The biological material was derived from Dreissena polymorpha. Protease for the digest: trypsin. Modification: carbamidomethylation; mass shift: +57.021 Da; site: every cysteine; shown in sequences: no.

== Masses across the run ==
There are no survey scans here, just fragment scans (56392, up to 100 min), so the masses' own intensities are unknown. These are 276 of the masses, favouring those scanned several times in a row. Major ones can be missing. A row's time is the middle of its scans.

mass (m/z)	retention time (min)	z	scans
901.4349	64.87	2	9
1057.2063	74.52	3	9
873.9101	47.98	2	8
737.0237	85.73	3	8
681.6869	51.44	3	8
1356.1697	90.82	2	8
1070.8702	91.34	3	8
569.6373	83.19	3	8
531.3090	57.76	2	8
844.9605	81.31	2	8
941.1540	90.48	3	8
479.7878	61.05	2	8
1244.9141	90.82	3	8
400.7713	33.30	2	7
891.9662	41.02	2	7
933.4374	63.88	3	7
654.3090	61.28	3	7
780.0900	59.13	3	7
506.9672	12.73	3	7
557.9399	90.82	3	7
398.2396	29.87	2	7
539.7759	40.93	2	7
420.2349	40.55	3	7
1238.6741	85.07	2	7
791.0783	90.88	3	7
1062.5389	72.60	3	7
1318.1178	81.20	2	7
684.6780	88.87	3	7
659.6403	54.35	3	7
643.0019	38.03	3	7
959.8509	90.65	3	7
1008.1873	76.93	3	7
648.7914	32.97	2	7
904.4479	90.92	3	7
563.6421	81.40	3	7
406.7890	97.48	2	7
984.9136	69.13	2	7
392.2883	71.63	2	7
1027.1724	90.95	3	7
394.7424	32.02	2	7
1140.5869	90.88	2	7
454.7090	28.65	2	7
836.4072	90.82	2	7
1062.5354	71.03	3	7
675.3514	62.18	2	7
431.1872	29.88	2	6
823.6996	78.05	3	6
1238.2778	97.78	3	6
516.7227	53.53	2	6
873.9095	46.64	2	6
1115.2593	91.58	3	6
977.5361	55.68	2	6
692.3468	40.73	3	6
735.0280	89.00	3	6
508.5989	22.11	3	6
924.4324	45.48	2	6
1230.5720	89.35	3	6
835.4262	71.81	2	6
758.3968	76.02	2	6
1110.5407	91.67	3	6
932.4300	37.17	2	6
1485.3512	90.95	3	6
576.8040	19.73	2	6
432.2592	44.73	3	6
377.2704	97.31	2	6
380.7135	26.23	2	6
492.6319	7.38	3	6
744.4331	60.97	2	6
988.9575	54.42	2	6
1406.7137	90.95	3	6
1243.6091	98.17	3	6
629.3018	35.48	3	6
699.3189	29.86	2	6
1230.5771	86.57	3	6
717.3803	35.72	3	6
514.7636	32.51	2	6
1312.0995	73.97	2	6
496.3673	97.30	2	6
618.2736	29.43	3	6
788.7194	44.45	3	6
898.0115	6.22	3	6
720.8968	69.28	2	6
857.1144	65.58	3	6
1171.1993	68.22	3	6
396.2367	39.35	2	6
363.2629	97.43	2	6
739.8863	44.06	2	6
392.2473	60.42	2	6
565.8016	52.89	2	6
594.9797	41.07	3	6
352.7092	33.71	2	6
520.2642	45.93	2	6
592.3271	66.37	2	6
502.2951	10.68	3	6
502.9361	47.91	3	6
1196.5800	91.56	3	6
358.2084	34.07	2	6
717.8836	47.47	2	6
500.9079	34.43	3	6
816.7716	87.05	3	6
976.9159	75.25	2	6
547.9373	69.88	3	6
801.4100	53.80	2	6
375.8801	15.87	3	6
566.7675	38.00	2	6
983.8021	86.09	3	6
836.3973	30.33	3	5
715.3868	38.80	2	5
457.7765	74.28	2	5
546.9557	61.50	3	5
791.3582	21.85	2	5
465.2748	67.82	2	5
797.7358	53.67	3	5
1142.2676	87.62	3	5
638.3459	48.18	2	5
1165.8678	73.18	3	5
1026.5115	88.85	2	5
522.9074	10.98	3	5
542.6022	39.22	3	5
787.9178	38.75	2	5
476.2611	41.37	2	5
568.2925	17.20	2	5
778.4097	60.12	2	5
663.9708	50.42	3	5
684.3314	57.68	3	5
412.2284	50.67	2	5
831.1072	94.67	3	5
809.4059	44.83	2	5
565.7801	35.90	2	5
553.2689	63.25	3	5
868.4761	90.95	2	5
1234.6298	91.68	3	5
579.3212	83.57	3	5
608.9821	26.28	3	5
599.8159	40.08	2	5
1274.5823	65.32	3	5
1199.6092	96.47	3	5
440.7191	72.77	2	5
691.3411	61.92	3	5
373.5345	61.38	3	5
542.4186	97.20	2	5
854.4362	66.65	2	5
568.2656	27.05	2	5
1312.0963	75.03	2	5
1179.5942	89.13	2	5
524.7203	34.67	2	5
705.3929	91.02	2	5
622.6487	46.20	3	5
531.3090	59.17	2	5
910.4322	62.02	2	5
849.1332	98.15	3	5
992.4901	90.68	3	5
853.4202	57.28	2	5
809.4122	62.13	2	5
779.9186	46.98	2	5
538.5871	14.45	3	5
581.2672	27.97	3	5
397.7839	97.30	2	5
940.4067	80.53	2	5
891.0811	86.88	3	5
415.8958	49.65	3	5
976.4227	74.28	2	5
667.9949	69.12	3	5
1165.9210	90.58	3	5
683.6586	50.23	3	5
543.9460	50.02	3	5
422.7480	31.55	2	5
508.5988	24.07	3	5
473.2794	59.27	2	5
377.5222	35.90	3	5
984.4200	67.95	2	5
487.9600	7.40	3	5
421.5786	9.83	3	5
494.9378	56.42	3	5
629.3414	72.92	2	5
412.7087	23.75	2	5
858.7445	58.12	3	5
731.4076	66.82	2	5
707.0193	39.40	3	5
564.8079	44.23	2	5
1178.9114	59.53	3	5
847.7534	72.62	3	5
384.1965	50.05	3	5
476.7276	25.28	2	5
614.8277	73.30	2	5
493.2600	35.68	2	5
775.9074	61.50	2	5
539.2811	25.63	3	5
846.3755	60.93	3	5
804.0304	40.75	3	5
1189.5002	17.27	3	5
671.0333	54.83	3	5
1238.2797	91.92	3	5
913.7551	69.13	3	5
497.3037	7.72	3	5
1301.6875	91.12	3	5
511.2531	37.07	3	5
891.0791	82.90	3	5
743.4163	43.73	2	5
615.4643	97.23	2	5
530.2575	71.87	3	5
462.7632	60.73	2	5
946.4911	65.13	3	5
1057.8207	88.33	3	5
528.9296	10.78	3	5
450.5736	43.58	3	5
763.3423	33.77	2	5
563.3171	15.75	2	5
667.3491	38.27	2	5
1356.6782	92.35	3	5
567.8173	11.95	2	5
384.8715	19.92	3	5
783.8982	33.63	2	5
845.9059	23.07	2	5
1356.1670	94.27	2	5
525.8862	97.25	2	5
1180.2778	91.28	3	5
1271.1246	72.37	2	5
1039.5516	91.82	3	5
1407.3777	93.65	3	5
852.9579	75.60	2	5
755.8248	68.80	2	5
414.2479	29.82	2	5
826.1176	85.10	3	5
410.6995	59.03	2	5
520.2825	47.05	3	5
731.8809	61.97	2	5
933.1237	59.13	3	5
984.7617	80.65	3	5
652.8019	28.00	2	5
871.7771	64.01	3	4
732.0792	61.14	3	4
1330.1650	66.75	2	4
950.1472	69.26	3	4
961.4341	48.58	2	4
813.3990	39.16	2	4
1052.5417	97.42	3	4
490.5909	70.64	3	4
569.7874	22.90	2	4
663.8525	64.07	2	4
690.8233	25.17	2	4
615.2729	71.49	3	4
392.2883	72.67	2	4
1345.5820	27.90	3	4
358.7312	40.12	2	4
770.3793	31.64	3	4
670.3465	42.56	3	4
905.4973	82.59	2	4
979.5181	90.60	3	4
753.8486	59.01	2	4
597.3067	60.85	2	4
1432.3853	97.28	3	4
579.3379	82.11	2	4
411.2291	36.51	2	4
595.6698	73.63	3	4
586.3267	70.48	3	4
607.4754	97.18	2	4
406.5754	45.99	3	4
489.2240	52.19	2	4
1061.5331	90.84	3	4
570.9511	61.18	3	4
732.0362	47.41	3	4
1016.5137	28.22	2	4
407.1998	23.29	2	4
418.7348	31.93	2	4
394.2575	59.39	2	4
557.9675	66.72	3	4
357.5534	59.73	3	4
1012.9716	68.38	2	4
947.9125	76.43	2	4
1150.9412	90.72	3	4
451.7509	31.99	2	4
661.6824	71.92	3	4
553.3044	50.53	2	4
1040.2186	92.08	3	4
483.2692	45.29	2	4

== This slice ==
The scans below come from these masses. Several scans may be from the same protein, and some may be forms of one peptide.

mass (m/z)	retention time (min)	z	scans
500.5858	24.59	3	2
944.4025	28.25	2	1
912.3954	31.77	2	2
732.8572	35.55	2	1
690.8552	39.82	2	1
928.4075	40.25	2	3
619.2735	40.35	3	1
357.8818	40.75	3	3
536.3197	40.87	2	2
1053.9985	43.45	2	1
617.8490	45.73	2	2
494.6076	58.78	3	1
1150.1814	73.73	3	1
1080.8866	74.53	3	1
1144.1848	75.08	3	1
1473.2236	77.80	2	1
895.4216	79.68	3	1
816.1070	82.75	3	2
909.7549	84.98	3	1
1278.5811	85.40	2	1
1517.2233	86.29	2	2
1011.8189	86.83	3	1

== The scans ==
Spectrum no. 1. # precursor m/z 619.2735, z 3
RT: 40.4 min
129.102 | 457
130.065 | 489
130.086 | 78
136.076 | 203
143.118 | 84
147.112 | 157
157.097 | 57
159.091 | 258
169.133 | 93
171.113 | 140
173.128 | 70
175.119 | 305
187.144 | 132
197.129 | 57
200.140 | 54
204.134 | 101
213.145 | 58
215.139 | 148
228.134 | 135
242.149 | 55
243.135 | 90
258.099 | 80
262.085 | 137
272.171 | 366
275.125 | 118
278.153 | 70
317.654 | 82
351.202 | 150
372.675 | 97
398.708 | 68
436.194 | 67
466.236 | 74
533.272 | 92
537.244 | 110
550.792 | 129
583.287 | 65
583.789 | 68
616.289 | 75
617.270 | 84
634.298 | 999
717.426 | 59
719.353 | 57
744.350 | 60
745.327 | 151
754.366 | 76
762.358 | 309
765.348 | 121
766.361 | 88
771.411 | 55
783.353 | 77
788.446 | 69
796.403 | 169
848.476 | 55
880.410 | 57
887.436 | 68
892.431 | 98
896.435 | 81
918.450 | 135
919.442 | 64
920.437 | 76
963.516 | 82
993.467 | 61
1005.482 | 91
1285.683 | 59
Matched peaks: 175.119 (y1) | 436.194 (y3) | 537.244 (y4) | 634.298 (y5) | 317.654 (y5 2+) | 762.358 (y6) | 918.450 (y8) | 1005.482 (y9) | 262.085 (b2) | 616.289 (y5-H2O) | 617.270 (y5-NH3) | 744.350 (y6-H2O) | 745.327 (y6-NH3) | 372.675 (y6-H2O 2+) | 159.091 (Imm-W)
Suggested sequence: TCTSTGGWSGVQPTCTR
Confidence: firm
Alternatives: none
From: Sushi domain-containing protein (DPMN_100300, A0A9D4LH93)

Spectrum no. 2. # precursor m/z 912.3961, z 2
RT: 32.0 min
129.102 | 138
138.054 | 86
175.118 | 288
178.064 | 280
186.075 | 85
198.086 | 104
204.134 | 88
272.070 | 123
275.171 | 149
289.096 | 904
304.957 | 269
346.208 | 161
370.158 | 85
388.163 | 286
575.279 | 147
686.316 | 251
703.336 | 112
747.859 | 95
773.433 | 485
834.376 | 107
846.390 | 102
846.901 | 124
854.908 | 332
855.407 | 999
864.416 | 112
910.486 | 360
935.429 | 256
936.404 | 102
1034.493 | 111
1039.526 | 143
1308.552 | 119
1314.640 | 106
Matched peaks: 204.134 (y2) | 275.171 (y3) | 346.208 (y4) | 575.279 (y6) | 703.336 (y7) | 834.376 (y8) | 935.429 (y9) | 1034.493 (y10) | 289.096 (b2) | 388.163 (b3) | 129.102 (y1-H2O) | 272.070 (b2-NH3) | 370.158 (b3-H2O)
Suggested sequence: CQVQNCVTMQNN(+0.98)AAGK
Confidence: fair
Alternatives: CQVQNCVTMQN(+0.98)NAAGK - speculative
Localization is not certain.
From: Sushi domain-containing protein (DPMN_100300, A0A9D4LH93)

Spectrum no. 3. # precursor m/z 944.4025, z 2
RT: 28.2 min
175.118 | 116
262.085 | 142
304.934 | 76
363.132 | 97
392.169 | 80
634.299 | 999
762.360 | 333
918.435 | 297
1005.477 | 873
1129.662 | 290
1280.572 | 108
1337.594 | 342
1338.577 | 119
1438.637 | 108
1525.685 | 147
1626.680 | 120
Compared with scan 1, the neutral mass is about 31.99 Da heavier. The peaks in common include scan 1's b2, y1, y5, y6, y8 and y9.
Matched peaks: 175.118 (y1) | 634.299 (y5) | 762.360 (y6) | 918.435 (y8) | 1005.477 (y9) | 1280.572 (y11) | 1337.594 (y12) | 1438.637 (y13) | 1525.685 (y14) | 262.085 (b2) | 363.132 (b3)
Suggested sequence: TCTSTGGW(+31.99)SGVQPTCTR
Confidence: good
Alternatives: none
From: Sushi domain-containing protein (DPMN_100300, A0A9D4LH93)

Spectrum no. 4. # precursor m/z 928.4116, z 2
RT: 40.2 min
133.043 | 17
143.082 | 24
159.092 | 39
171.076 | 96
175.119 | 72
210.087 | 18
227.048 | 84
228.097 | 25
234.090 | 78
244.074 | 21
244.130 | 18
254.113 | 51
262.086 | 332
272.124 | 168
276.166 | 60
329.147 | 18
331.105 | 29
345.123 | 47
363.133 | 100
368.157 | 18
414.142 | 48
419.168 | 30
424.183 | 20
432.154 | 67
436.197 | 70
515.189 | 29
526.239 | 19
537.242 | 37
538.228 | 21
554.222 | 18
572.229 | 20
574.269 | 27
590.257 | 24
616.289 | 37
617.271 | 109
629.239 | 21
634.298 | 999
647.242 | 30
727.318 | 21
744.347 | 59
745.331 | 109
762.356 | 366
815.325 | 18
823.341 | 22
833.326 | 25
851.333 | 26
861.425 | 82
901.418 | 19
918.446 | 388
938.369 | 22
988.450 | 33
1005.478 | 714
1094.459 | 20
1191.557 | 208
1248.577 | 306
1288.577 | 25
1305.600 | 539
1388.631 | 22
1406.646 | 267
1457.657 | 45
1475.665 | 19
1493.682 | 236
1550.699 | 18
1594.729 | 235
The same neutral mass as scan 1, in a different charge state and at about the same time. Shared peaks include that scan's b2, y1, y3, y4, y5, y6, y8 and y9.
Matched peaks: 175.119 (y1) | 276.166 (y2) | 436.197 (y3) | 537.242 (y4) | 634.298 (y5) | 762.356 (y6) | 861.425 (y7) | 918.446 (y8) | 1005.478 (y9) | 1191.557 (y10) | 1248.577 (y11) | 1305.600 (y12) | 1406.646 (y13) | 1493.682 (y14) | 1594.729 (y15) | 262.086 (b2) | 363.133 (b3) | 851.333 (b8) | 938.369 (b9) | 1094.459 (b11) | 419.168 (y3-NH3) | 616.289 (y5-H2O) | 617.271 (y5-NH3) | 744.347 (y6-H2O) | 745.331 (y6-NH3) | 901.418 (y8-NH3) | 988.450 (y9-NH3) | 1288.577 (y12-NH3) | 1388.631 (y13-H2O) | 1475.665 (y14-H2O) | 244.074 (b2-H2O) | 345.123 (b3-H2O) | 432.154 (b4-H2O) | 647.242 (b7-H2O) | 833.326 (b8-H2O) | 234.090 (a2) | 823.341 (a8) | 244.130 (SGV internal) | 133.043 (Imm-C(cam)) | 159.092 (Imm-W)
Suggested sequence: TCTSTGGWSGVQPTCTR
Confidence: firm
Alternatives: none
From: Sushi domain-containing protein (DPMN_100300, A0A9D4LH93)

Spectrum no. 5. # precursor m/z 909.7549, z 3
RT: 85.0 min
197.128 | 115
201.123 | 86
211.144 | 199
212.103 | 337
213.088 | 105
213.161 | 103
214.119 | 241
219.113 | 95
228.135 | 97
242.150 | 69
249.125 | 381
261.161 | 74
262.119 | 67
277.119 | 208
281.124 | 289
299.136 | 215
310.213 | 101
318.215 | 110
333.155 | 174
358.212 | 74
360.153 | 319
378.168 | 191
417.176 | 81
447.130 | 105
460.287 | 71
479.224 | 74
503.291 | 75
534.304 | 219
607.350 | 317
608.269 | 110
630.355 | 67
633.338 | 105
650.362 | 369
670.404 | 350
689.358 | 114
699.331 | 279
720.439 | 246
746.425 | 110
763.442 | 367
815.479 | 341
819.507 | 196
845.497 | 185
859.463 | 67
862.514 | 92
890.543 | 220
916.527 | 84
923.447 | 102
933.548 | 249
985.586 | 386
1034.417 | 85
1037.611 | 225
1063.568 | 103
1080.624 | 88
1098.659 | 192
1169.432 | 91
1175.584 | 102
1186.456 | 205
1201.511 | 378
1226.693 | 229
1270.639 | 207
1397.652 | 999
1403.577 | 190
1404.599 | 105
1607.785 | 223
Matched peaks: 318.215 (y2) | 503.291 (y4) | 650.362 (y5) | 763.442 (y6) | 862.514 (y7) | 933.548 (y8) | 1080.624 (y9) | 277.119 (b2) | 378.168 (b3) | 1186.456 (b10) | 633.338 (y5-NH3) | 746.425 (y6-NH3) | 845.497 (y7-NH3) | 916.527 (y8-NH3) | 360.153 (b3-H2O) | 608.269 (b5-H2O) | 1169.432 (b10-NH3) | 249.125 (a2) | 281.124 (PNS-H2O internal) | 299.136 (PNS internal) | 333.155 (FNA internal) | 447.130 (NCDG internal)
Suggested sequence: EFTFTNCDGNPNSYFAVLFNAK(+43.01)K
Confidence: tentative
Alternatives: none
From: Sushi domain-containing protein (DPMN_100300, A0A9D4LH93), if the peptide is right

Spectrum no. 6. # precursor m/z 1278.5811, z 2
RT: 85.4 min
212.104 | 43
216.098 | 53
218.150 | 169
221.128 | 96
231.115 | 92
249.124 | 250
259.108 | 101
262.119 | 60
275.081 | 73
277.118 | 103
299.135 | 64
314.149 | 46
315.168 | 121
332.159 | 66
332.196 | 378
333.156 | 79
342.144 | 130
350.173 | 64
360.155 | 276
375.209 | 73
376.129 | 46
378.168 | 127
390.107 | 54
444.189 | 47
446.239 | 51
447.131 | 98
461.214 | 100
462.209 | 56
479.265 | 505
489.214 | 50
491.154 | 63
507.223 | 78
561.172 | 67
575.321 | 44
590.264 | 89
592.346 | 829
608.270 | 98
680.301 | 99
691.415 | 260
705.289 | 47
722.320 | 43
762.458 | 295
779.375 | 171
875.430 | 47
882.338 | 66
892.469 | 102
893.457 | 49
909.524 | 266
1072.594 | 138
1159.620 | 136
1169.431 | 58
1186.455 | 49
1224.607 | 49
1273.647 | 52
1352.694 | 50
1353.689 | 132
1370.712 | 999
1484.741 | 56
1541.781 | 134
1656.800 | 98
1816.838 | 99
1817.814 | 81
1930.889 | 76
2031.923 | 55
Matched peaks: 218.150 (y2) | 332.196 (y3) | 479.265 (y4) | 592.346 (y5) | 691.415 (y6) | 762.458 (y7) | 909.524 (y8) | 1072.594 (y9) | 1159.620 (y10) | 1273.647 (y11) | 1370.712 (y12) | 1484.741 (y13) | 1541.781 (y14) | 1656.800 (y15) | 1816.838 (y16) | 1930.889 (y17) | 2031.923 (y18) | 277.118 (b2) | 378.168 (b3) | 1186.455 (b10) | 315.168 (y3-NH3) | 575.321 (y5-NH3) | 1352.694 (y12-H2O) | 1353.689 (y12-NH3) | 259.108 (b2-H2O) | 360.155 (b3-H2O) | 507.223 (b4-H2O) | 608.270 (b5-H2O) | 722.320 (b6-H2O) | 882.338 (b7-H2O) | 1169.431 (b10-NH3) | 249.124 (a2) | 350.173 (a3) | 212.104 (NP internal) | 216.098 (TN internal) | 262.119 (FN internal) | 275.081 (NC internal) | 299.135 (PNS internal) | 333.156 (FNA internal) | 376.129 (TNC internal) | 390.107 (NCD internal) | 446.239 (LFNA internal) | 447.131 (NCDG internal) | 491.154 (TNCD internal) | 680.301 (PNSYFA internal)
Suggested sequence: EFTFTNCDGNPNSYFAVLFNAK
Confidence: firm
Alternatives: none
From: Sushi domain-containing protein (DPMN_100300, A0A9D4LH93)

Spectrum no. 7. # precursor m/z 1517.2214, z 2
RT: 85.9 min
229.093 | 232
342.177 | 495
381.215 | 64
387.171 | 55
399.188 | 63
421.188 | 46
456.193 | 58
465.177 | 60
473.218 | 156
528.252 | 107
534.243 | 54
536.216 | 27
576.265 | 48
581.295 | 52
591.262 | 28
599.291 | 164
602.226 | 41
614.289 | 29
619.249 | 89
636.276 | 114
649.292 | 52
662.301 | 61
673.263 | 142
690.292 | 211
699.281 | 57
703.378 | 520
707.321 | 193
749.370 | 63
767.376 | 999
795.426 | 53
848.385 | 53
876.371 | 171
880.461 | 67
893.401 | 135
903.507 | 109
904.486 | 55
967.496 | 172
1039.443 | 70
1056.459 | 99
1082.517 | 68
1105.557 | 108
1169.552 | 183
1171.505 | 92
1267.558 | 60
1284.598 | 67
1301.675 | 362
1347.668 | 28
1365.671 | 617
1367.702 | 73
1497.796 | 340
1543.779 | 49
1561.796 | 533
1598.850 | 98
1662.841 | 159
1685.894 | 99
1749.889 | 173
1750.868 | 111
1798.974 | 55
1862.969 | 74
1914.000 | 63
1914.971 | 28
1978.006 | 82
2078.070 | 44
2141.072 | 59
Matched peaks: 381.215 (y3) | 528.252 (y4) | 599.291 (y5) | 767.376 (y7) | 880.461 (y8) | 967.496 (y9) | 1082.517 (y10) | 1169.552 (y11) | 1365.671 (y13) | 1561.796 (y15) | 1662.841 (y16) | 1749.889 (y17) | 1862.969 (y18) | 1978.006 (y19) | 2141.072 (y20) | 229.093 (b2) | 342.177 (b3) | 473.218 (b4) | 636.276 (b5) | 707.321 (b6) | 893.401 (b7) | 1056.459 (b8) | 1171.505 (b9) | 703.378 (y7-CH4SO) | 749.370 (y7-H2O) | 1105.557 (y11-CH4SO) | 1301.675 (y13-CH4SO) | 1347.668 (y13-H2O) | 1497.796 (y15-CH4SO) | 1543.779 (y15-H2O) | 1598.850 (y16-CH4SO) | 1914.000 (y19-CH4SO) | 456.193 (b4-NH3) | 619.249 (b5-NH3) | 690.292 (b6-NH3) | 876.371 (b7-NH3) | 1039.443 (b8-NH3) | 1267.558 (b10-NH3) | 387.171 (PAAM(+15.99) internal) | 399.188 (PVSD internal) | 421.188 (YAW internal) | 465.177 (WYD internal) | 534.243 (PAAM(+15.99)F internal) | 536.216 (AWYD internal)
Suggested sequence: NNLMYAWYDLSTPVPVSDSLPAAM(+15.99)FSK
Confidence: firm
Alternatives: none
From: Sushi domain-containing protein (DPMN_100300, A0A9D4LH93)

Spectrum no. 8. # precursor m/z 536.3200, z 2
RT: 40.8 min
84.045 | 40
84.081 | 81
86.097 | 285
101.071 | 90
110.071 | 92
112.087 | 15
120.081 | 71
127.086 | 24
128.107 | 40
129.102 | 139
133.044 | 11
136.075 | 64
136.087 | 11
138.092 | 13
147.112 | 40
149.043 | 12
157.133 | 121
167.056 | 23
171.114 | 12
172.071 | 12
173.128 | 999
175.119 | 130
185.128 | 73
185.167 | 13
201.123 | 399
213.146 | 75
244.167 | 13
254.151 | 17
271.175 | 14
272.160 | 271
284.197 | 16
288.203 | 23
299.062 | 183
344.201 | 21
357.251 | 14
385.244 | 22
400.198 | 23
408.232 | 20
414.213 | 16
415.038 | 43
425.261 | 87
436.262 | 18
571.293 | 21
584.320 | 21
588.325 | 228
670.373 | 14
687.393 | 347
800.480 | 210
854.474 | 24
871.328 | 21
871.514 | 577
Matched peaks: 175.119 (y1) | 288.203 (y2) | 425.261 (y3) | 588.325 (y4) | 687.393 (y5) | 344.201 (y5 2+) | 800.480 (y6) | 871.514 (y7) | 436.262 (y7 2+) | 201.123 (b2) | 272.160 (b3) | 385.244 (b4) | 271.175 (y2-NH3) | 408.232 (y3-NH3) | 571.293 (y4-NH3) | 670.373 (y5-NH3) | 254.151 (b3-H2O) | 173.128 (a2) | 244.167 (a3) | 357.251 (a4) | 157.133 (AI-CO internal) | 171.114 (VA internal) | 185.128 (AI internal) | 284.197 (VAI internal) | 400.198 (VYH internal) | 414.213 (YHI internal) | 86.097 (Imm-L/I) | 110.071 (Imm-H) | 112.087 (Imm-R-NH3) | 136.075 (Imm-Y)
Suggested sequence: TVAIVYHIR
Confidence: firm
Alternatives: none
From: Sushi domain-containing protein (DPMN_100300, A0A9D4LH93)

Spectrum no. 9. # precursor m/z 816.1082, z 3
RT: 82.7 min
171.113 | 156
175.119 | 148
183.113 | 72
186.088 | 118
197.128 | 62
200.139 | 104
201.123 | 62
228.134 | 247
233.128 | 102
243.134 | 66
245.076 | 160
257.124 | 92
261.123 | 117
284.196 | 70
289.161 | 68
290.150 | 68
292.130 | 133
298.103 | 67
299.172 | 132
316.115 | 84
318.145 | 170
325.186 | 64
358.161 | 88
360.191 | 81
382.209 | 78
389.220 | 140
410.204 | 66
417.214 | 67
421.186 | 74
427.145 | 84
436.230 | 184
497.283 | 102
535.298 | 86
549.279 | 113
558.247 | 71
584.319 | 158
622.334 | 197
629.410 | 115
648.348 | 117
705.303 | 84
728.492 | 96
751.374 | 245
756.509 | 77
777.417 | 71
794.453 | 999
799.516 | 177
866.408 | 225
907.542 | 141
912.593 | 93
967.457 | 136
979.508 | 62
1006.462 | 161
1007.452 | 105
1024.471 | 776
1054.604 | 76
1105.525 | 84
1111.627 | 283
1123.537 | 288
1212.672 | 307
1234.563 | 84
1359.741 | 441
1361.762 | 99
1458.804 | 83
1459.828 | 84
Matched peaks: 497.283 (y4) | 584.319 (y5) | 794.453 (y7) | 907.542 (y8) | 1054.604 (y9) | 1111.627 (y10) | 1212.672 (y11) | 1359.741 (y12) | 1458.804 (y13) | 171.113 (b2) | 284.196 (b3) | 389.220 (y7-NH3 2+) | 257.124 (NAA internal) | 299.172 (LNA internal) | 318.145 (GPY internal) | 360.191 (PYV internal) | 410.204 (YVF internal) | 417.214 (GPYV internal) | 549.279 (PLSHN internal) | 648.348 (PLSHNV internal)
Suggested sequence: GILNAAMGPYVFTGFIPLSHNVK
Confidence: good
Alternatives: none
From: Sushi domain-containing protein (DPMN_100300, A0A9D4LH93)
Probably mixed in: EADELFAAGEYQVGTDESVFNR [z=3] - 175.119 (y1) | 289.161 (y2) | 316.115 (b3) | 436.230 (y3) | 535.298 (y4) | 622.334 (y5) | 751.374 (y6) | 1024.471 (y9) | 1123.537 (y10)

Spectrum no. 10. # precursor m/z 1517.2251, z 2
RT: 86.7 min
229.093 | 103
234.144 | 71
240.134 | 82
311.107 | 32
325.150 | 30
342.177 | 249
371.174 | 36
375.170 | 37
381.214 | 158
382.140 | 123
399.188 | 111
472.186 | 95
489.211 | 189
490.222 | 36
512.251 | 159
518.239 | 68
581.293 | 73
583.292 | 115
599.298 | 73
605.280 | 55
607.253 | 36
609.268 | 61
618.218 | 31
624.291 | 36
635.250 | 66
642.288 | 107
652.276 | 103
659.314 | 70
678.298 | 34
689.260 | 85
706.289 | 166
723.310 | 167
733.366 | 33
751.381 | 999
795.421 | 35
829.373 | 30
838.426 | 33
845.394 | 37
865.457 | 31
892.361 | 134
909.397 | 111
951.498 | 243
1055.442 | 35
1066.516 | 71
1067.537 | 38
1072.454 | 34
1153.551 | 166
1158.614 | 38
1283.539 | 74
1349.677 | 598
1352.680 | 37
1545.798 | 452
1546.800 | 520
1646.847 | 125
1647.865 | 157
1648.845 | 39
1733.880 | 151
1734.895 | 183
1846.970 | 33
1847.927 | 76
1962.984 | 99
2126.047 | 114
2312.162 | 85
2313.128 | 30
The same precursor as scan 7. A modification may sit on another residue here, which would move the fragments between the two sites. The peaks in common include that scan's b2, b3 and y3.
Matched peaks: 234.144 (y2) | 381.214 (y3) | 512.251 (y4) | 583.292 (y5) | 751.381 (y7) | 951.498 (y9) | 1066.516 (y10) | 1153.551 (y11) | 1349.677 (y13) | 1545.798 (y15) | 1646.847 (y16) | 1733.880 (y17) | 1846.970 (y18) | 229.093 (b2) | 342.177 (b3) | 489.211 (b4) | 652.276 (b5) | 723.310 (b6) | 909.397 (b7) | 1072.454 (b8) | 733.366 (y7-H2O) | 325.150 (b3-NH3) | 472.186 (b4-NH3) | 635.250 (b5-NH3) | 659.314 (b6-CH4SO) | 706.289 (b6-NH3) | 845.394 (b7-CH4SO) | 892.361 (b7-NH3) | 1283.539 (b10-NH3) | 240.134 (PAA internal) | 311.107 (M(+15.99)Y internal) | 371.174 (PAAM internal) | 375.170 (NLM(+15.99) internal) | 382.140 (M(+15.99)YA internal) | 399.188 (PVSD internal) | 1546.800 (y15 13C) | 1734.895 (y17 13C)
Suggested sequence: NNLM(+15.99)YAWYDLSTPVPVSDSLPAAMFSK
Confidence: firm
Alternatives: none
From: Sushi domain-containing protein (DPMN_100300, A0A9D4LH93)

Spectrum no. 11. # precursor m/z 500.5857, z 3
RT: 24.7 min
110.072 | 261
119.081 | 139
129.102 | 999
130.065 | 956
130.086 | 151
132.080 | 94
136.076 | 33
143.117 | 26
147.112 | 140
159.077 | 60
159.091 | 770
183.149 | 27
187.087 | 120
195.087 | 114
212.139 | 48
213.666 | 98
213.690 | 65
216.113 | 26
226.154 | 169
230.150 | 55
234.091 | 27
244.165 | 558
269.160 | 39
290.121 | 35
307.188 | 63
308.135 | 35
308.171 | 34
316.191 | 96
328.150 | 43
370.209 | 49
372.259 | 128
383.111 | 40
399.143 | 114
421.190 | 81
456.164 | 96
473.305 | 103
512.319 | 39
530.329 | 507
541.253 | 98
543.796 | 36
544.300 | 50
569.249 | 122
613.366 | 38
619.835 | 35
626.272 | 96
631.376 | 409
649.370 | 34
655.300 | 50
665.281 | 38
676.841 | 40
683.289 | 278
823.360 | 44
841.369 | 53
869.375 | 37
Matched peaks: 147.112 (y1) | 244.165 (y2) | 372.259 (y3) | 473.305 (y4) | 530.329 (y5) | 631.376 (y6) | 316.191 (y6 2+) | 619.835 (y12 2+) | 399.143 (b3) | 456.164 (b4) | 569.249 (b5) | 626.272 (b6) | 683.289 (b7) | 869.375 (b8) | 129.102 (y1-H2O) | 130.086 (y1-NH3) | 226.154 (y2-H2O) | 512.319 (y5-H2O) | 613.366 (y6-H2O) | 307.188 (y6-H2O 2+) | 665.281 (b7-H2O) | 234.091 (a2) | 541.253 (a5) | 655.300 (a7) | 159.077 (TG internal) | 195.087 (HG internal) | 212.139 (TK-H2O internal) | 230.150 (TK internal) | 308.171 (HGL internal) | 110.072 (Imm-H) | 159.091 (Imm-W)
Suggested sequence: TCHGLGGWTGTKPK
Confidence: firm
Alternatives: none
From: Sushi domain-containing protein (DPMN_100300, A0A9D4LH93)

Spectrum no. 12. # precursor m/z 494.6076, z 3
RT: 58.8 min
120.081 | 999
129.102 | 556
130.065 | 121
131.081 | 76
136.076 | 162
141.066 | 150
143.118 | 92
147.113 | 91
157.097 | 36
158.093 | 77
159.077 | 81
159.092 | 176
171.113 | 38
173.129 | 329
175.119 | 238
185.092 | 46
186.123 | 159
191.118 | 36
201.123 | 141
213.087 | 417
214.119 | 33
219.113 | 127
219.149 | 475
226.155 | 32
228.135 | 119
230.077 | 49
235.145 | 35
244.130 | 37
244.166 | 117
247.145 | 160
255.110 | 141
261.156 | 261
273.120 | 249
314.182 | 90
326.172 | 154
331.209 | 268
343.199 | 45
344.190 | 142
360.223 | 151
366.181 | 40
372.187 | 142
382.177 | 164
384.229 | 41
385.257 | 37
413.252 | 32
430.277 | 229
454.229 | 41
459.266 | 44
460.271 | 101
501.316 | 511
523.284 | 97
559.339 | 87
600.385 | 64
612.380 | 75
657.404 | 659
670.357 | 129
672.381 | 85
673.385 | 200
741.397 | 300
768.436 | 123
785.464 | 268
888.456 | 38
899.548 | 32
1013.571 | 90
Matched peaks: 175.119 (y1) | 331.209 (y3) | 430.277 (y4) | 501.316 (y5) | 600.385 (y6) | 657.404 (y7) | 785.464 (y8) | 1013.571 (y10) | 159.077 (b2) | 273.120 (b3) | 372.187 (b4) | 158.093 (y1-NH3) | 314.182 (y3-NH3) | 413.252 (y4-NH3) | 768.436 (y8-NH3) | 141.066 (b2-H2O) | 255.110 (b3-H2O) | 131.081 (a2) | 228.135 (GVA internal) | 326.172 (PDI internal) | 454.229 (PDIQ internal)
Suggested sequence: GTNVPDIQGVAVGVR
Confidence: firm
Alternatives: none
From: Sushi domain-containing protein (DPMN_100300, A0A9D4LH93)

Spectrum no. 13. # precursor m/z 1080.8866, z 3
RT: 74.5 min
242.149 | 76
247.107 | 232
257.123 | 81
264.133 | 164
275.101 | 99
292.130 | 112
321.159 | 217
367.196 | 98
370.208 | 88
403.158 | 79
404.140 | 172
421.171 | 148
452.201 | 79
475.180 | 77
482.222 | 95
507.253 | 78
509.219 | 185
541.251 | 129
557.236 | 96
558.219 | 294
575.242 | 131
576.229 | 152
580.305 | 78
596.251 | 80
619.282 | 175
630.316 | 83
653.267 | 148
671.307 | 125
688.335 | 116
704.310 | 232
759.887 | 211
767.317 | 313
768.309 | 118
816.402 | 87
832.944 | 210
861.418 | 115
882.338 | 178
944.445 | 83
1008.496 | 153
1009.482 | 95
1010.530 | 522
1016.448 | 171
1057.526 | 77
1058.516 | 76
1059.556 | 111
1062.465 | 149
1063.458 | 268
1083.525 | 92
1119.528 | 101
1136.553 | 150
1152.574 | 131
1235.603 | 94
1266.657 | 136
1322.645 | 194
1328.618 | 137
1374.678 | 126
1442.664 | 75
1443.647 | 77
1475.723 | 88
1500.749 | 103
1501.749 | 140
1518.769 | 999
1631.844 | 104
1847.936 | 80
Matched peaks: 367.196 (y3) | 482.222 (y4) | 619.282 (y5) | 861.418 (y7) | 1008.496 (y8) | 1136.553 (y9) | 1235.603 (y10) | 1322.645 (y11) | 1518.769 (y13) | 759.887 (y13 2+) | 1631.844 (y14) | 292.130 (b2) | 421.171 (b3) | 1119.528 (y9-NH3) | 1500.749 (y13-H2O) | 1501.749 (y13-NH3) | 275.101 (b2-NH3) | 403.158 (b3-H2O) | 404.140 (b3-NH3) | 475.180 (b4-NH3) | 575.242 (b5-H2O) | 576.229 (b5-NH3) | 688.335 (b6-H2O) | 944.445 (b8-H2O) | 1057.526 (b9-H2O) | 1058.516 (b9-NH3) | 264.133 (a2) | 242.149 (IQ internal) | 257.123 (QQ internal) | 370.208 (IQQ internal)
Suggested sequence: QYEATIQQITAFNTLPVSVQFNKHDGYK
Confidence: good
Alternatives: none
From: Sushi domain-containing protein (DPMN_100300, A0A9D4LH93)

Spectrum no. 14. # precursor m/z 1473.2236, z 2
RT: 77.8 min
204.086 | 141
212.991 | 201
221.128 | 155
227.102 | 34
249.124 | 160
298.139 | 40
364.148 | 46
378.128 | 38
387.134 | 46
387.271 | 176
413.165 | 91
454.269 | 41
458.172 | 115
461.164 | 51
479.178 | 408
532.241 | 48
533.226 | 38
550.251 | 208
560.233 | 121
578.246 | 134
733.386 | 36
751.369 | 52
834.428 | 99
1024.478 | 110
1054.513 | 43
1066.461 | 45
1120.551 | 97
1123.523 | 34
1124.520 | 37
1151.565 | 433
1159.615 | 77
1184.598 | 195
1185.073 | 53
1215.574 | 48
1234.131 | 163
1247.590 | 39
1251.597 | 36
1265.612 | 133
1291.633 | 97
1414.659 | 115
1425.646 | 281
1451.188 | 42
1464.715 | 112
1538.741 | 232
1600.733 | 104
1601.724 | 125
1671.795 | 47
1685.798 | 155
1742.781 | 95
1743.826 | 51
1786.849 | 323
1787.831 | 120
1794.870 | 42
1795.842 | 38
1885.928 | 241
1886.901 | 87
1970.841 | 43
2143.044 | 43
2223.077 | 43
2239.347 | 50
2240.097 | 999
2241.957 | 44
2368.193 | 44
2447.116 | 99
Matched peaks: 387.271 (y3) | 733.386 (y7) | 834.428 (y8) | 1054.513 (y10) | 1151.565 (y11) | 1265.612 (y12) | 1425.646 (y13) | 1538.741 (y14) | 1685.798 (y15) | 1786.849 (y16) | 1885.928 (y17) | 2143.044 (y20) | 2240.097 (y21) | 1120.551 (y21 2+) | 2368.193 (y22) | 1184.598 (y22 2+) | 1234.131 (y23 2+) | 1291.633 (y24 2+) | 249.124 (b2) | 364.148 (b3) | 479.178 (b4) | 578.246 (b5) | 1159.615 (b11) | 1794.870 (b16) | 1247.590 (y12-H2O) | 2223.077 (y21-NH3) | 461.164 (b4-H2O) | 560.233 (b5-H2O) | 1185.073 (b22-H2O 2+) | 221.128 (a2) | 550.251 (a5) | 1464.715 (precursor-NH3 2+) | 378.128 (FDD internal) | 454.269 (PGSIV internal)
Suggested sequence: TFDDVKPGSIVTFICNPGYTSSGDLVR
Confidence: firm
Alternatives: none
From: Sushi domain-containing protein (DPMN_100300, A0A9D4LH93)

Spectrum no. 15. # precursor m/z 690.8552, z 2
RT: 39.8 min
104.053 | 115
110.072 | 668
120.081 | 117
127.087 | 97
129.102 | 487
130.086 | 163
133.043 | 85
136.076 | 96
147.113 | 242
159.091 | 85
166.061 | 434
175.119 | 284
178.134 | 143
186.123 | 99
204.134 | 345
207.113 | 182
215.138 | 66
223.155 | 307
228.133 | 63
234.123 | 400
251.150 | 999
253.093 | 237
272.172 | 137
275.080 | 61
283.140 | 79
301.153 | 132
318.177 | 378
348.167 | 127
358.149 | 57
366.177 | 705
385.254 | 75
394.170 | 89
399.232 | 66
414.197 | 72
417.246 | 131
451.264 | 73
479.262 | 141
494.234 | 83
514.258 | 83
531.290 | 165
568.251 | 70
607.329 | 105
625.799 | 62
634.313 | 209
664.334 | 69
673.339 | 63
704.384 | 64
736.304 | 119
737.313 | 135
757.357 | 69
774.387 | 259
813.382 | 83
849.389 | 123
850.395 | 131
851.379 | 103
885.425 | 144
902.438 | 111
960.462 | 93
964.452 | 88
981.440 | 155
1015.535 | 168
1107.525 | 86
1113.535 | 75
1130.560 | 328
Matched peaks: 147.113 (y1) | 204.134 (y2) | 318.177 (y3) | 417.246 (y4) | 531.290 (y5) | 774.387 (y7) | 902.438 (y8) | 1015.535 (y9) | 1130.560 (y10) | 634.313 (y11 2+) | 251.150 (b2) | 366.177 (b3) | 479.262 (b4) | 664.334 (b6) | 964.452 (b8) | 129.102 (y1-H2O) | 130.086 (y1-NH3) | 186.123 (y2-H2O) | 301.153 (y3-NH3) | 399.232 (y4-H2O) | 514.258 (y5-NH3) | 757.357 (y7-NH3) | 885.425 (y8-NH3) | 1113.535 (y10-NH3) | 625.799 (y11-NH3 2+) | 348.167 (b3-H2O) | 223.155 (a2) | 451.264 (a4) | 253.093 (HD internal) | 358.149 (GWN internal) | 414.197 (DIQG internal) | 494.234 (HDIQ internal) | 110.072 (Imm-H) | 159.091 (Imm-W)
Suggested sequence: LHDIQGWNVNGK
Confidence: firm
Alternatives: none
From: Sushi domain-containing protein (DPMN_100300, A0A9D4LH93)

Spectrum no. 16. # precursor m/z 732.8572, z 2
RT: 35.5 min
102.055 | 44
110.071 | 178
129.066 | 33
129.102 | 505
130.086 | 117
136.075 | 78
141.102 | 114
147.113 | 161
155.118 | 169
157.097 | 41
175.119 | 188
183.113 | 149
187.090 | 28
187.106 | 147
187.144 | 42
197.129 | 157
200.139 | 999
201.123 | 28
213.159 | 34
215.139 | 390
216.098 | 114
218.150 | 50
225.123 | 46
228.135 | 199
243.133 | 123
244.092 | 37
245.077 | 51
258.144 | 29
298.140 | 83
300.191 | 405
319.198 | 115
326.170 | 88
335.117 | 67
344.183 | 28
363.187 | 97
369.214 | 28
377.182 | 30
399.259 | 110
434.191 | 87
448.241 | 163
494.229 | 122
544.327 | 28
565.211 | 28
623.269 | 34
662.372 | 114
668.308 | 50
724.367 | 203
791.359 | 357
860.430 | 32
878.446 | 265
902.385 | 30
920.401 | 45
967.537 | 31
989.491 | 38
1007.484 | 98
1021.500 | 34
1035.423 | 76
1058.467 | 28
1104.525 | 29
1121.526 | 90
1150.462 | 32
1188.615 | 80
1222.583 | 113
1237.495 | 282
Matched peaks: 147.113 (y1) | 218.150 (y2) | 319.198 (y3) | 448.241 (y4) | 662.372 (y6) | 878.446 (y8) | 1007.484 (y9) | 1121.526 (y10) | 1222.583 (y11) | 243.133 (b2) | 344.183 (b3) | 129.102 (y1-H2O) | 130.086 (y1-NH3) | 200.139 (y2-H2O) | 201.123 (y2-NH3) | 860.430 (y8-H2O) | 225.123 (b2-H2O) | 326.170 (b3-H2O) | 102.055 (a1) | 215.139 (a2)
Suggested sequence: ELTNESETIETAK
Confidence: firm
Alternatives: none
From: Uncharacterized protein (DPMN_011343, A0A9D4S2E2)

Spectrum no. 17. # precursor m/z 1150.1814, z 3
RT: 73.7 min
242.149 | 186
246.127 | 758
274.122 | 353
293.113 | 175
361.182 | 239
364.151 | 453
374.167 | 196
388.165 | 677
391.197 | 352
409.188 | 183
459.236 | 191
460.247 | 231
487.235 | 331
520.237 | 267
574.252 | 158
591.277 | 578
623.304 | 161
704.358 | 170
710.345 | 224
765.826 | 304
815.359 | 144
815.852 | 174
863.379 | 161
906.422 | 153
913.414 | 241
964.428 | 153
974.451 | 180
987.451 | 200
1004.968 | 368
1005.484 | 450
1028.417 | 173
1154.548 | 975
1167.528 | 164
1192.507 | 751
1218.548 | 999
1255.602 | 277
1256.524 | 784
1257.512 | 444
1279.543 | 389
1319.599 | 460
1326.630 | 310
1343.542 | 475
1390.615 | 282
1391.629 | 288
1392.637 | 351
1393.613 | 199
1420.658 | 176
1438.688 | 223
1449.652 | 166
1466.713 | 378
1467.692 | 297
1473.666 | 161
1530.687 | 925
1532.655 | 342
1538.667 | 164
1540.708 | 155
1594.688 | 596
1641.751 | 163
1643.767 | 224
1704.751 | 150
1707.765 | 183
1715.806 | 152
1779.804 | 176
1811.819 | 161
Matched peaks: 409.188 (y3) | 1028.417 (y9) | 1256.524 (y11) | 1343.542 (y12) | 1704.751 (y15) | 1643.767 (y28 2+) | 274.122 (b2) | 388.165 (b3) | 487.235 (b4) | 765.826 (b12 2+) | 815.359 (b13 2+) | 1192.507 (y11-CH4SO) | 1279.543 (y12-CH4SO) | 1392.637 (y13-CH4SO) | 1390.615 (y24-NH3 2+) | 863.379 (b14-NH3 2+) | 913.414 (b15-H2O 2+) | 987.451 (b16-NH3 2+) | 246.127 (a2)
Suggested sequence: CINVYCQFNHGHVLTFLSPMTSGCVDM(+15.99)SR picked at isotope +2
Confidence: fair
Alternatives: CINVYCQFN(+0.98)HGHVLTFLSPMTSGCVDM(+15.99)SR picked at isotope +1 - speculative
A deamidated peptide is hard to tell from a heavier isotope of the unmodified one.
From: Sushi domain-containing protein (DPMN_100300, A0A9D4LH93)

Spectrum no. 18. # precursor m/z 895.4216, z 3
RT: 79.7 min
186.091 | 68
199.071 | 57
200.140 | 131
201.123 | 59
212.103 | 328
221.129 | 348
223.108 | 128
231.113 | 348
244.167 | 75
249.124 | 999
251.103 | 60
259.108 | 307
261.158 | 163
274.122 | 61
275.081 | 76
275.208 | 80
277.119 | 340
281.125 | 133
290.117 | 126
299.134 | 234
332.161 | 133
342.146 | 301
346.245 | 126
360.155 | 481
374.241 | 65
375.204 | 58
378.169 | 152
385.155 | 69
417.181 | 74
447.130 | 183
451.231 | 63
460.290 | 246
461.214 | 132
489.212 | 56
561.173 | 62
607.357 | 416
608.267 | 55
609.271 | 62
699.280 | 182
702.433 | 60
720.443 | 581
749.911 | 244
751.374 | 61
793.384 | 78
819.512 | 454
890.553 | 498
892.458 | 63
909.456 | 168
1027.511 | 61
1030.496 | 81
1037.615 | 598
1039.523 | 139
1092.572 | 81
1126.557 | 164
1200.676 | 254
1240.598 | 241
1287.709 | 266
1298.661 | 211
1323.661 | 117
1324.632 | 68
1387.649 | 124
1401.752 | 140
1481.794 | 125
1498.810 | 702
Compared with scan 6, the neutral mass is about 128.10 Da heavier. Recurring here: that scan's b2 and b3. Moved by the same mass: that scan's y2 to 346.245 (y3 here), y3 to 460.290 (y4 here), y4 to 607.357 (y5 here), y5 to 720.443 (y6 here), y6 to 819.512 (y7 here).
Matched peaks: 275.208 (y2) | 346.245 (y3) | 460.290 (y4) | 607.357 (y5) | 720.443 (y6) | 819.512 (y7) | 890.553 (y8) | 1037.615 (y9) | 1200.676 (y10) | 1287.709 (y11) | 1401.752 (y12) | 1498.810 (y13) | 749.911 (y13 2+) | 277.119 (b2) | 378.169 (b3) | 1481.794 (y13-NH3) | 259.108 (b2-H2O) | 360.155 (b3-H2O) | 608.267 (b5-H2O) | 249.124 (a2) | 200.140 (AK internal) | 212.103 (NP internal) | 223.108 (SY-CO internal) | 251.103 (SY internal) | 275.081 (NC internal) | 281.125 (PNS-H2O internal) | 299.134 (PNS internal) | 375.204 (LFN internal) | 447.130 (NCDG internal) | 609.271 (PNSYF internal)
Suggested sequence: EFTFTNCDGNPNSYFAVLFNAKK
Confidence: firm
Alternatives: none
From: Sushi domain-containing protein (DPMN_100300, A0A9D4LH93)
Probably mixed in: AMSIM(+15.99)NSFVNDIFER [z=2] - 290.117 (b3) | 451.231 (y3) | 793.384 (y6) | 892.458 (y7) | 1039.523 (y8) | 1126.557 (y9) | 1240.598 (y10)

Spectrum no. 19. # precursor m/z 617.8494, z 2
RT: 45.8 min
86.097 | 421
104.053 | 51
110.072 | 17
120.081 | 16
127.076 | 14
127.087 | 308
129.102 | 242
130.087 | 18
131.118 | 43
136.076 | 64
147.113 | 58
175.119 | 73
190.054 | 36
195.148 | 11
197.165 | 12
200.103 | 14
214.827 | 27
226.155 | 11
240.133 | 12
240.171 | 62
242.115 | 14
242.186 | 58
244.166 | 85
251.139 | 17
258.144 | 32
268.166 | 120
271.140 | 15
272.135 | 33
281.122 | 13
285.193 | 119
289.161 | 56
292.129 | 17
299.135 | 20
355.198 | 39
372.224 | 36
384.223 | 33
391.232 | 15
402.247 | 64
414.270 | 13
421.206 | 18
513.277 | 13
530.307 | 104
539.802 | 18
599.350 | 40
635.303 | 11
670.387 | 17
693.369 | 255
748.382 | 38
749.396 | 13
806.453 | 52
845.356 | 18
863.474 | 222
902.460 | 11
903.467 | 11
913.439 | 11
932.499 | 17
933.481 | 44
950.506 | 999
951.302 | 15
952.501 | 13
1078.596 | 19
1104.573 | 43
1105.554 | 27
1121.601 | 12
Matched peaks: 175.119 (y1) | 289.161 (y2) | 402.247 (y3) | 530.307 (y4) | 693.369 (y5) | 806.453 (y6) | 863.474 (y7) | 950.506 (y8) | 1121.601 (y9) | 285.193 (b2) | 372.224 (b3) | 272.135 (y2-NH3) | 513.277 (y4-NH3) | 932.499 (y8-H2O) | 933.481 (y8-NH3) | 1104.573 (y9-NH3) | 268.166 (b2-NH3) | 355.198 (b3-NH3) | 240.133 (SGL-H2O internal) | 258.144 (SGL internal) | 292.129 (YQ internal) | 421.206 (SGLY internal) | 86.097 (Imm-L/I) | 136.076 (Imm-Y)
Suggested sequence: LK(+43.01)SGLYQINR
Confidence: tentative
Alternatives: (+43.01)-LKSGLYQINR - speculative
Localization is not certain.
From: Sushi domain-containing protein (DPMN_100300, A0A9D4LH93)

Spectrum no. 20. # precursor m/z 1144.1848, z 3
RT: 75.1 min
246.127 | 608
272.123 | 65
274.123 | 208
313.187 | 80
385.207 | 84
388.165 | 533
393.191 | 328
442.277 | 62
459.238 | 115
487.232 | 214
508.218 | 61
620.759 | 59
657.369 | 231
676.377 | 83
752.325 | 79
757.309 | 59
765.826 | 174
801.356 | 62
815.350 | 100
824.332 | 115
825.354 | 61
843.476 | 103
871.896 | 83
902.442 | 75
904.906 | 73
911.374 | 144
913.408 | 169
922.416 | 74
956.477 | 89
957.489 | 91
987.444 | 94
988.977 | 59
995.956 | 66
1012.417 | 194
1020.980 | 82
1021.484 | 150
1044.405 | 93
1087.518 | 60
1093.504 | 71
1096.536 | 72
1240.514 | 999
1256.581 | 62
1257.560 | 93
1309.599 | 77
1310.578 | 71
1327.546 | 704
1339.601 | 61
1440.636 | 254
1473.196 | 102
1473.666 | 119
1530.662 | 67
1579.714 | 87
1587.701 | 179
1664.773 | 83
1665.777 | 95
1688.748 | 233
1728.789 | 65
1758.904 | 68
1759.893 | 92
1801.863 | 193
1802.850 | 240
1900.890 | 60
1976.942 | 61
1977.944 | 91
Matched peaks: 393.191 (y3) | 508.218 (y4) | 824.332 (y7) | 911.374 (y8) | 1012.417 (y9) | 1240.514 (y11) | 620.759 (y11 2+) | 1327.546 (y12) | 1440.636 (y13) | 1587.701 (y14) | 1688.748 (y15) | 1900.890 (y17) | 274.123 (b2) | 388.165 (b3) | 487.232 (b4) | 1530.662 (b12) | 765.826 (b12 2+) | 815.350 (b13 2+) | 871.896 (b14 2+) | 922.416 (b15 2+) | 995.956 (b16 2+) | 757.309 (b12-NH3 2+) | 913.408 (b15-H2O 2+) | 987.444 (b16-NH3 2+) | 1087.518 (b18-NH3 2+) | 246.127 (a2) | 459.238 (a4)
Suggested sequence: CINVYCQFNHGHVLTFLSPMTSGCVDMSR
Confidence: firm
Alternatives: none
From: Sushi domain-containing protein (DPMN_100300, A0A9D4LH93)

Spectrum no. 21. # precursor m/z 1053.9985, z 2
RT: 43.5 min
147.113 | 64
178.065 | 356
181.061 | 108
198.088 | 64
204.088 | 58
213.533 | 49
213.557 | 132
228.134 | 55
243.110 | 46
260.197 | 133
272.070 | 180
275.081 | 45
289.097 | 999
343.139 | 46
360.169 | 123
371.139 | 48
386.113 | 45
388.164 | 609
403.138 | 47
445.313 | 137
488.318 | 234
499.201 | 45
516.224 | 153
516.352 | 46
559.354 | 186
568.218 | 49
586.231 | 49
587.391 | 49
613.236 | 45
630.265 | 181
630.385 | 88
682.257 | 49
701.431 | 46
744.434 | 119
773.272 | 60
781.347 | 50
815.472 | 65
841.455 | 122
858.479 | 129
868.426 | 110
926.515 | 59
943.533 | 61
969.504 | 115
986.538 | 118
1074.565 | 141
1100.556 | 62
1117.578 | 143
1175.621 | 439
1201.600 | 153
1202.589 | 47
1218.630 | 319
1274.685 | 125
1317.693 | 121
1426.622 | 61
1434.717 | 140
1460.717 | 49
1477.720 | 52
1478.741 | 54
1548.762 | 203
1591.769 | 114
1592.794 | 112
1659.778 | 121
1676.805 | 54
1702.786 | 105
Matched peaks: 147.113 (y1) | 260.197 (y2) | 488.318 (y4) | 559.354 (y5) | 744.434 (y7) | 858.479 (y8) | 986.538 (y9) | 1117.578 (y10) | 1218.630 (y11) | 1317.693 (y12) | 1477.720 (y13) | 1591.769 (y14) | 289.097 (b2) | 388.164 (b3) | 516.224 (b4) | 630.265 (b5) | 841.455 (y8-NH3) | 969.504 (y9-NH3) | 1100.556 (y10-NH3) | 1201.600 (y11-NH3) | 1702.786 (y15-NH3) | 272.070 (b2-NH3) | 371.139 (b3-NH3) | 499.201 (b4-NH3) | 613.236 (b5-NH3) | 773.272 (b6-NH3) | 360.169 (a3) | 228.134 (QV internal) | 243.110 (QN internal) | 275.081 (NC internal) | 403.138 (QNC internal)
Suggested sequence: CQVQNCVTMQNNAAGK(+43.01)LK
Confidence: good
Alternatives: none
From: Sushi domain-containing protein (DPMN_100300, A0A9D4LH93)

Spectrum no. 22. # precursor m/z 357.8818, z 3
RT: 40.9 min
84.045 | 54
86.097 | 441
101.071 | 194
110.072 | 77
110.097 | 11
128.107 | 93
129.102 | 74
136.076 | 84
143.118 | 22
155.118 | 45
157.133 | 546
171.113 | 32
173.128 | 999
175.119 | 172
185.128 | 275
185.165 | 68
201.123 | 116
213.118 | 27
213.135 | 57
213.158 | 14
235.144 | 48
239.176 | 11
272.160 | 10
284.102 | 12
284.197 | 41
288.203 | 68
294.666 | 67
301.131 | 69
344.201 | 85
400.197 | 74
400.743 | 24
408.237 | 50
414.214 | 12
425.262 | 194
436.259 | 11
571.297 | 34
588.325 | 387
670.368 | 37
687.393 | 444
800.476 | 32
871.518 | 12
The same neutral mass as scan 8, at another charge and at about the same time. Shared peaks include that scan's y2, y3, y4, y5, y5 2+, y6, y7 and y7 2+.
Matched peaks: 175.119 (y1) | 288.203 (y2) | 425.262 (y3) | 213.135 (y3 2+) | 588.325 (y4) | 294.666 (y4 2+) | 687.393 (y5) | 344.201 (y5 2+) | 800.476 (y6) | 400.743 (y6 2+) | 871.518 (y7) | 436.259 (y7 2+) | 201.123 (b2) | 272.160 (b3) | 408.237 (y3-NH3) | 571.297 (y4-NH3) | 670.368 (y5-NH3) | 173.128 (a2) | 143.118 (VA-CO internal) | 157.133 (AI-CO internal) | 171.113 (VA internal) | 185.128 (AI internal) | 185.165 (IV-CO internal) | 213.158 (IV internal) | 284.197 (VAI internal) | 301.131 (YH internal) | 400.197 (VYH internal) | 414.214 (YHI internal) | 86.097 (Imm-L/I) | 110.072 (Imm-H) | 136.076 (Imm-Y)
Suggested sequence: TVAIVYHIR
Confidence: firm
Alternatives: none
From: Sushi domain-containing protein (DPMN_100300, A0A9D4LH93)

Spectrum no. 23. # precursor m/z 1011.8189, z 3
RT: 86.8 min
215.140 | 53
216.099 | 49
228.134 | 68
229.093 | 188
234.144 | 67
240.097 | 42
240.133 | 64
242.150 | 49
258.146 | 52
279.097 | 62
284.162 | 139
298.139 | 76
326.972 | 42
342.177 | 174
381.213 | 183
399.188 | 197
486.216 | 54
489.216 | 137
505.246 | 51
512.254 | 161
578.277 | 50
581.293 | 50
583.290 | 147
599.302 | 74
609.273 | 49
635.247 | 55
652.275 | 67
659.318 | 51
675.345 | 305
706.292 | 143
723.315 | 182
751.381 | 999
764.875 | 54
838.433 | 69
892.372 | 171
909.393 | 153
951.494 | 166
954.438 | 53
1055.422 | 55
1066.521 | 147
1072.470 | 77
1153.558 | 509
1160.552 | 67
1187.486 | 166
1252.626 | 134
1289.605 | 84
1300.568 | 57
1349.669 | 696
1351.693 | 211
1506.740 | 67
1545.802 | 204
The same neutral mass as scan 10, in a different charge state and at about the same time. Shared peaks include that scan's y4, y5, y7, y9, y10, y11, y13 and y15.
Matched peaks: 234.144 (y2) | 381.213 (y3) | 512.254 (y4) | 583.290 (y5) | 751.381 (y7) | 951.494 (y9) | 1066.521 (y10) | 1153.558 (y11) | 1252.626 (y12) | 1349.669 (y13) | 675.345 (y13 2+) | 1545.802 (y15) | 229.093 (b2) | 342.177 (b3) | 489.216 (b4) | 652.275 (b5) | 723.315 (b6) | 909.393 (b7) | 1187.486 (b9) | 1300.568 (b10) | 635.247 (b5-NH3) | 659.318 (b6-CH4SO) | 706.292 (b6-NH3) | 892.372 (b7-NH3) | 1055.422 (b8-NH3) | 228.134 (NL internal) | 240.133 (PAA internal) | 279.097 (YD internal) | 284.162 (PVS internal) | 399.188 (PVSD internal) | 486.216 (PVSDS internal) | 599.302 (PVSDSL internal)
Suggested sequence: NNLM(+15.99)YAWYDLSTPVPVSDSLPAAMFSK
Confidence: firm
Alternatives: none
From: Sushi domain-containing protein (DPMN_100300, A0A9D4LH93)

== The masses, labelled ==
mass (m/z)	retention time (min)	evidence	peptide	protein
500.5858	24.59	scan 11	TCHGLGGWTGTKPK	Sushi domain-containing protein (A0A9D4LH93)
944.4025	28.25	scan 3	TCTSTGGW(+31.99)SGVQPTCTR	Sushi domain-containing protein (A0A9D4LH93)
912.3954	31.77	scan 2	CQVQNCVTMQNN(+0.98)AAGK (site uncertain)	Sushi domain-containing protein (A0A9D4LH93)
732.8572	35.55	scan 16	ELTNESETIETAK	Uncharacterized protein (A0A9D4S2E2)
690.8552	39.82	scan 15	LHDIQGWNVNGK	Sushi domain-containing protein (A0A9D4LH93)
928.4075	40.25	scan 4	TCTSTGGWSGVQPTCTR	Sushi domain-containing protein (A0A9D4LH93)
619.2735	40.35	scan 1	TCTSTGGWSGVQPTCTR	Sushi domain-containing protein (A0A9D4LH93)
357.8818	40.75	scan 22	TVAIVYHIR	Sushi domain-containing protein (A0A9D4LH93)
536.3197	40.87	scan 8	TVAIVYHIR	Sushi domain-containing protein (A0A9D4LH93)
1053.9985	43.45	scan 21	CQVQNCVTMQNNAAGK(+43.01)LK	Sushi domain-containing protein (A0A9D4LH93)
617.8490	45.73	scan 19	LK(+43.01)SGLYQINR (site uncertain)	Sushi domain-containing protein (A0A9D4LH93)
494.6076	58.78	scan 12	GTNVPDIQGVAVGVR	Sushi domain-containing protein (A0A9D4LH93)
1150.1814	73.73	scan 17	CINVYCQFNHGHVLTFLSPMTSGCVDM(+15.99)SR picked at isotope +2 (uncertain)	Sushi domain-containing protein (A0A9D4LH93)
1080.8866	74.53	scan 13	QYEATIQQITAFNTLPVSVQFNKHDGYK	Sushi domain-containing protein (A0A9D4LH93)
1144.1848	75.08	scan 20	CINVYCQFNHGHVLTFLSPMTSGCVDMSR	Sushi domain-containing protein (A0A9D4LH93)
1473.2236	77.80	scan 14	TFDDVKPGSIVTFICNPGYTSSGDLVR	Sushi domain-containing protein (A0A9D4LH93)
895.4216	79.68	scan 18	EFTFTNCDGNPNSYFAVLFNAKK	Sushi domain-containing protein (A0A9D4LH93)
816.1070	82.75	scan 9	GILNAAMGPYVFTGFIPLSHNVK	Sushi domain-containing protein (A0A9D4LH93)
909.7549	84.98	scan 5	EFTFTNCDGNPNSYFAVLFNAK(+43.01)K (only a guess)	Sushi domain-containing protein (A0A9D4LH93), if the peptide is right
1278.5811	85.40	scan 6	EFTFTNCDGNPNSYFAVLFNAK	Sushi domain-containing protein (A0A9D4LH93)
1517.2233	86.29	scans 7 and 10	NNLMYAWYDLSTPVPVSDSLPAAM(+15.99)FSK	Sushi domain-containing protein (A0A9D4LH93)
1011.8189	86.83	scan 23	NNLM(+15.99)YAWYDLSTPVPVSDSLPAAMFSK	Sushi domain-containing protein (A0A9D4LH93)

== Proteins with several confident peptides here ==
- Scans 1, 2, 3, 4, 6, 7, 8, 9, 10, 11, 12, 13, 14, 15, 17, 18, 19, 20, 21, 22 and 23: 15 peptides of Sushi domain-containing protein (DPMN_100300, A0A9D4LH93). These scans cover residues 49-77, 83-91, 146-157, 232-246, 291-330, 383-433, 445-467, 478-504 and 550-593 of its 611 residues. Scan 5 may belong here too.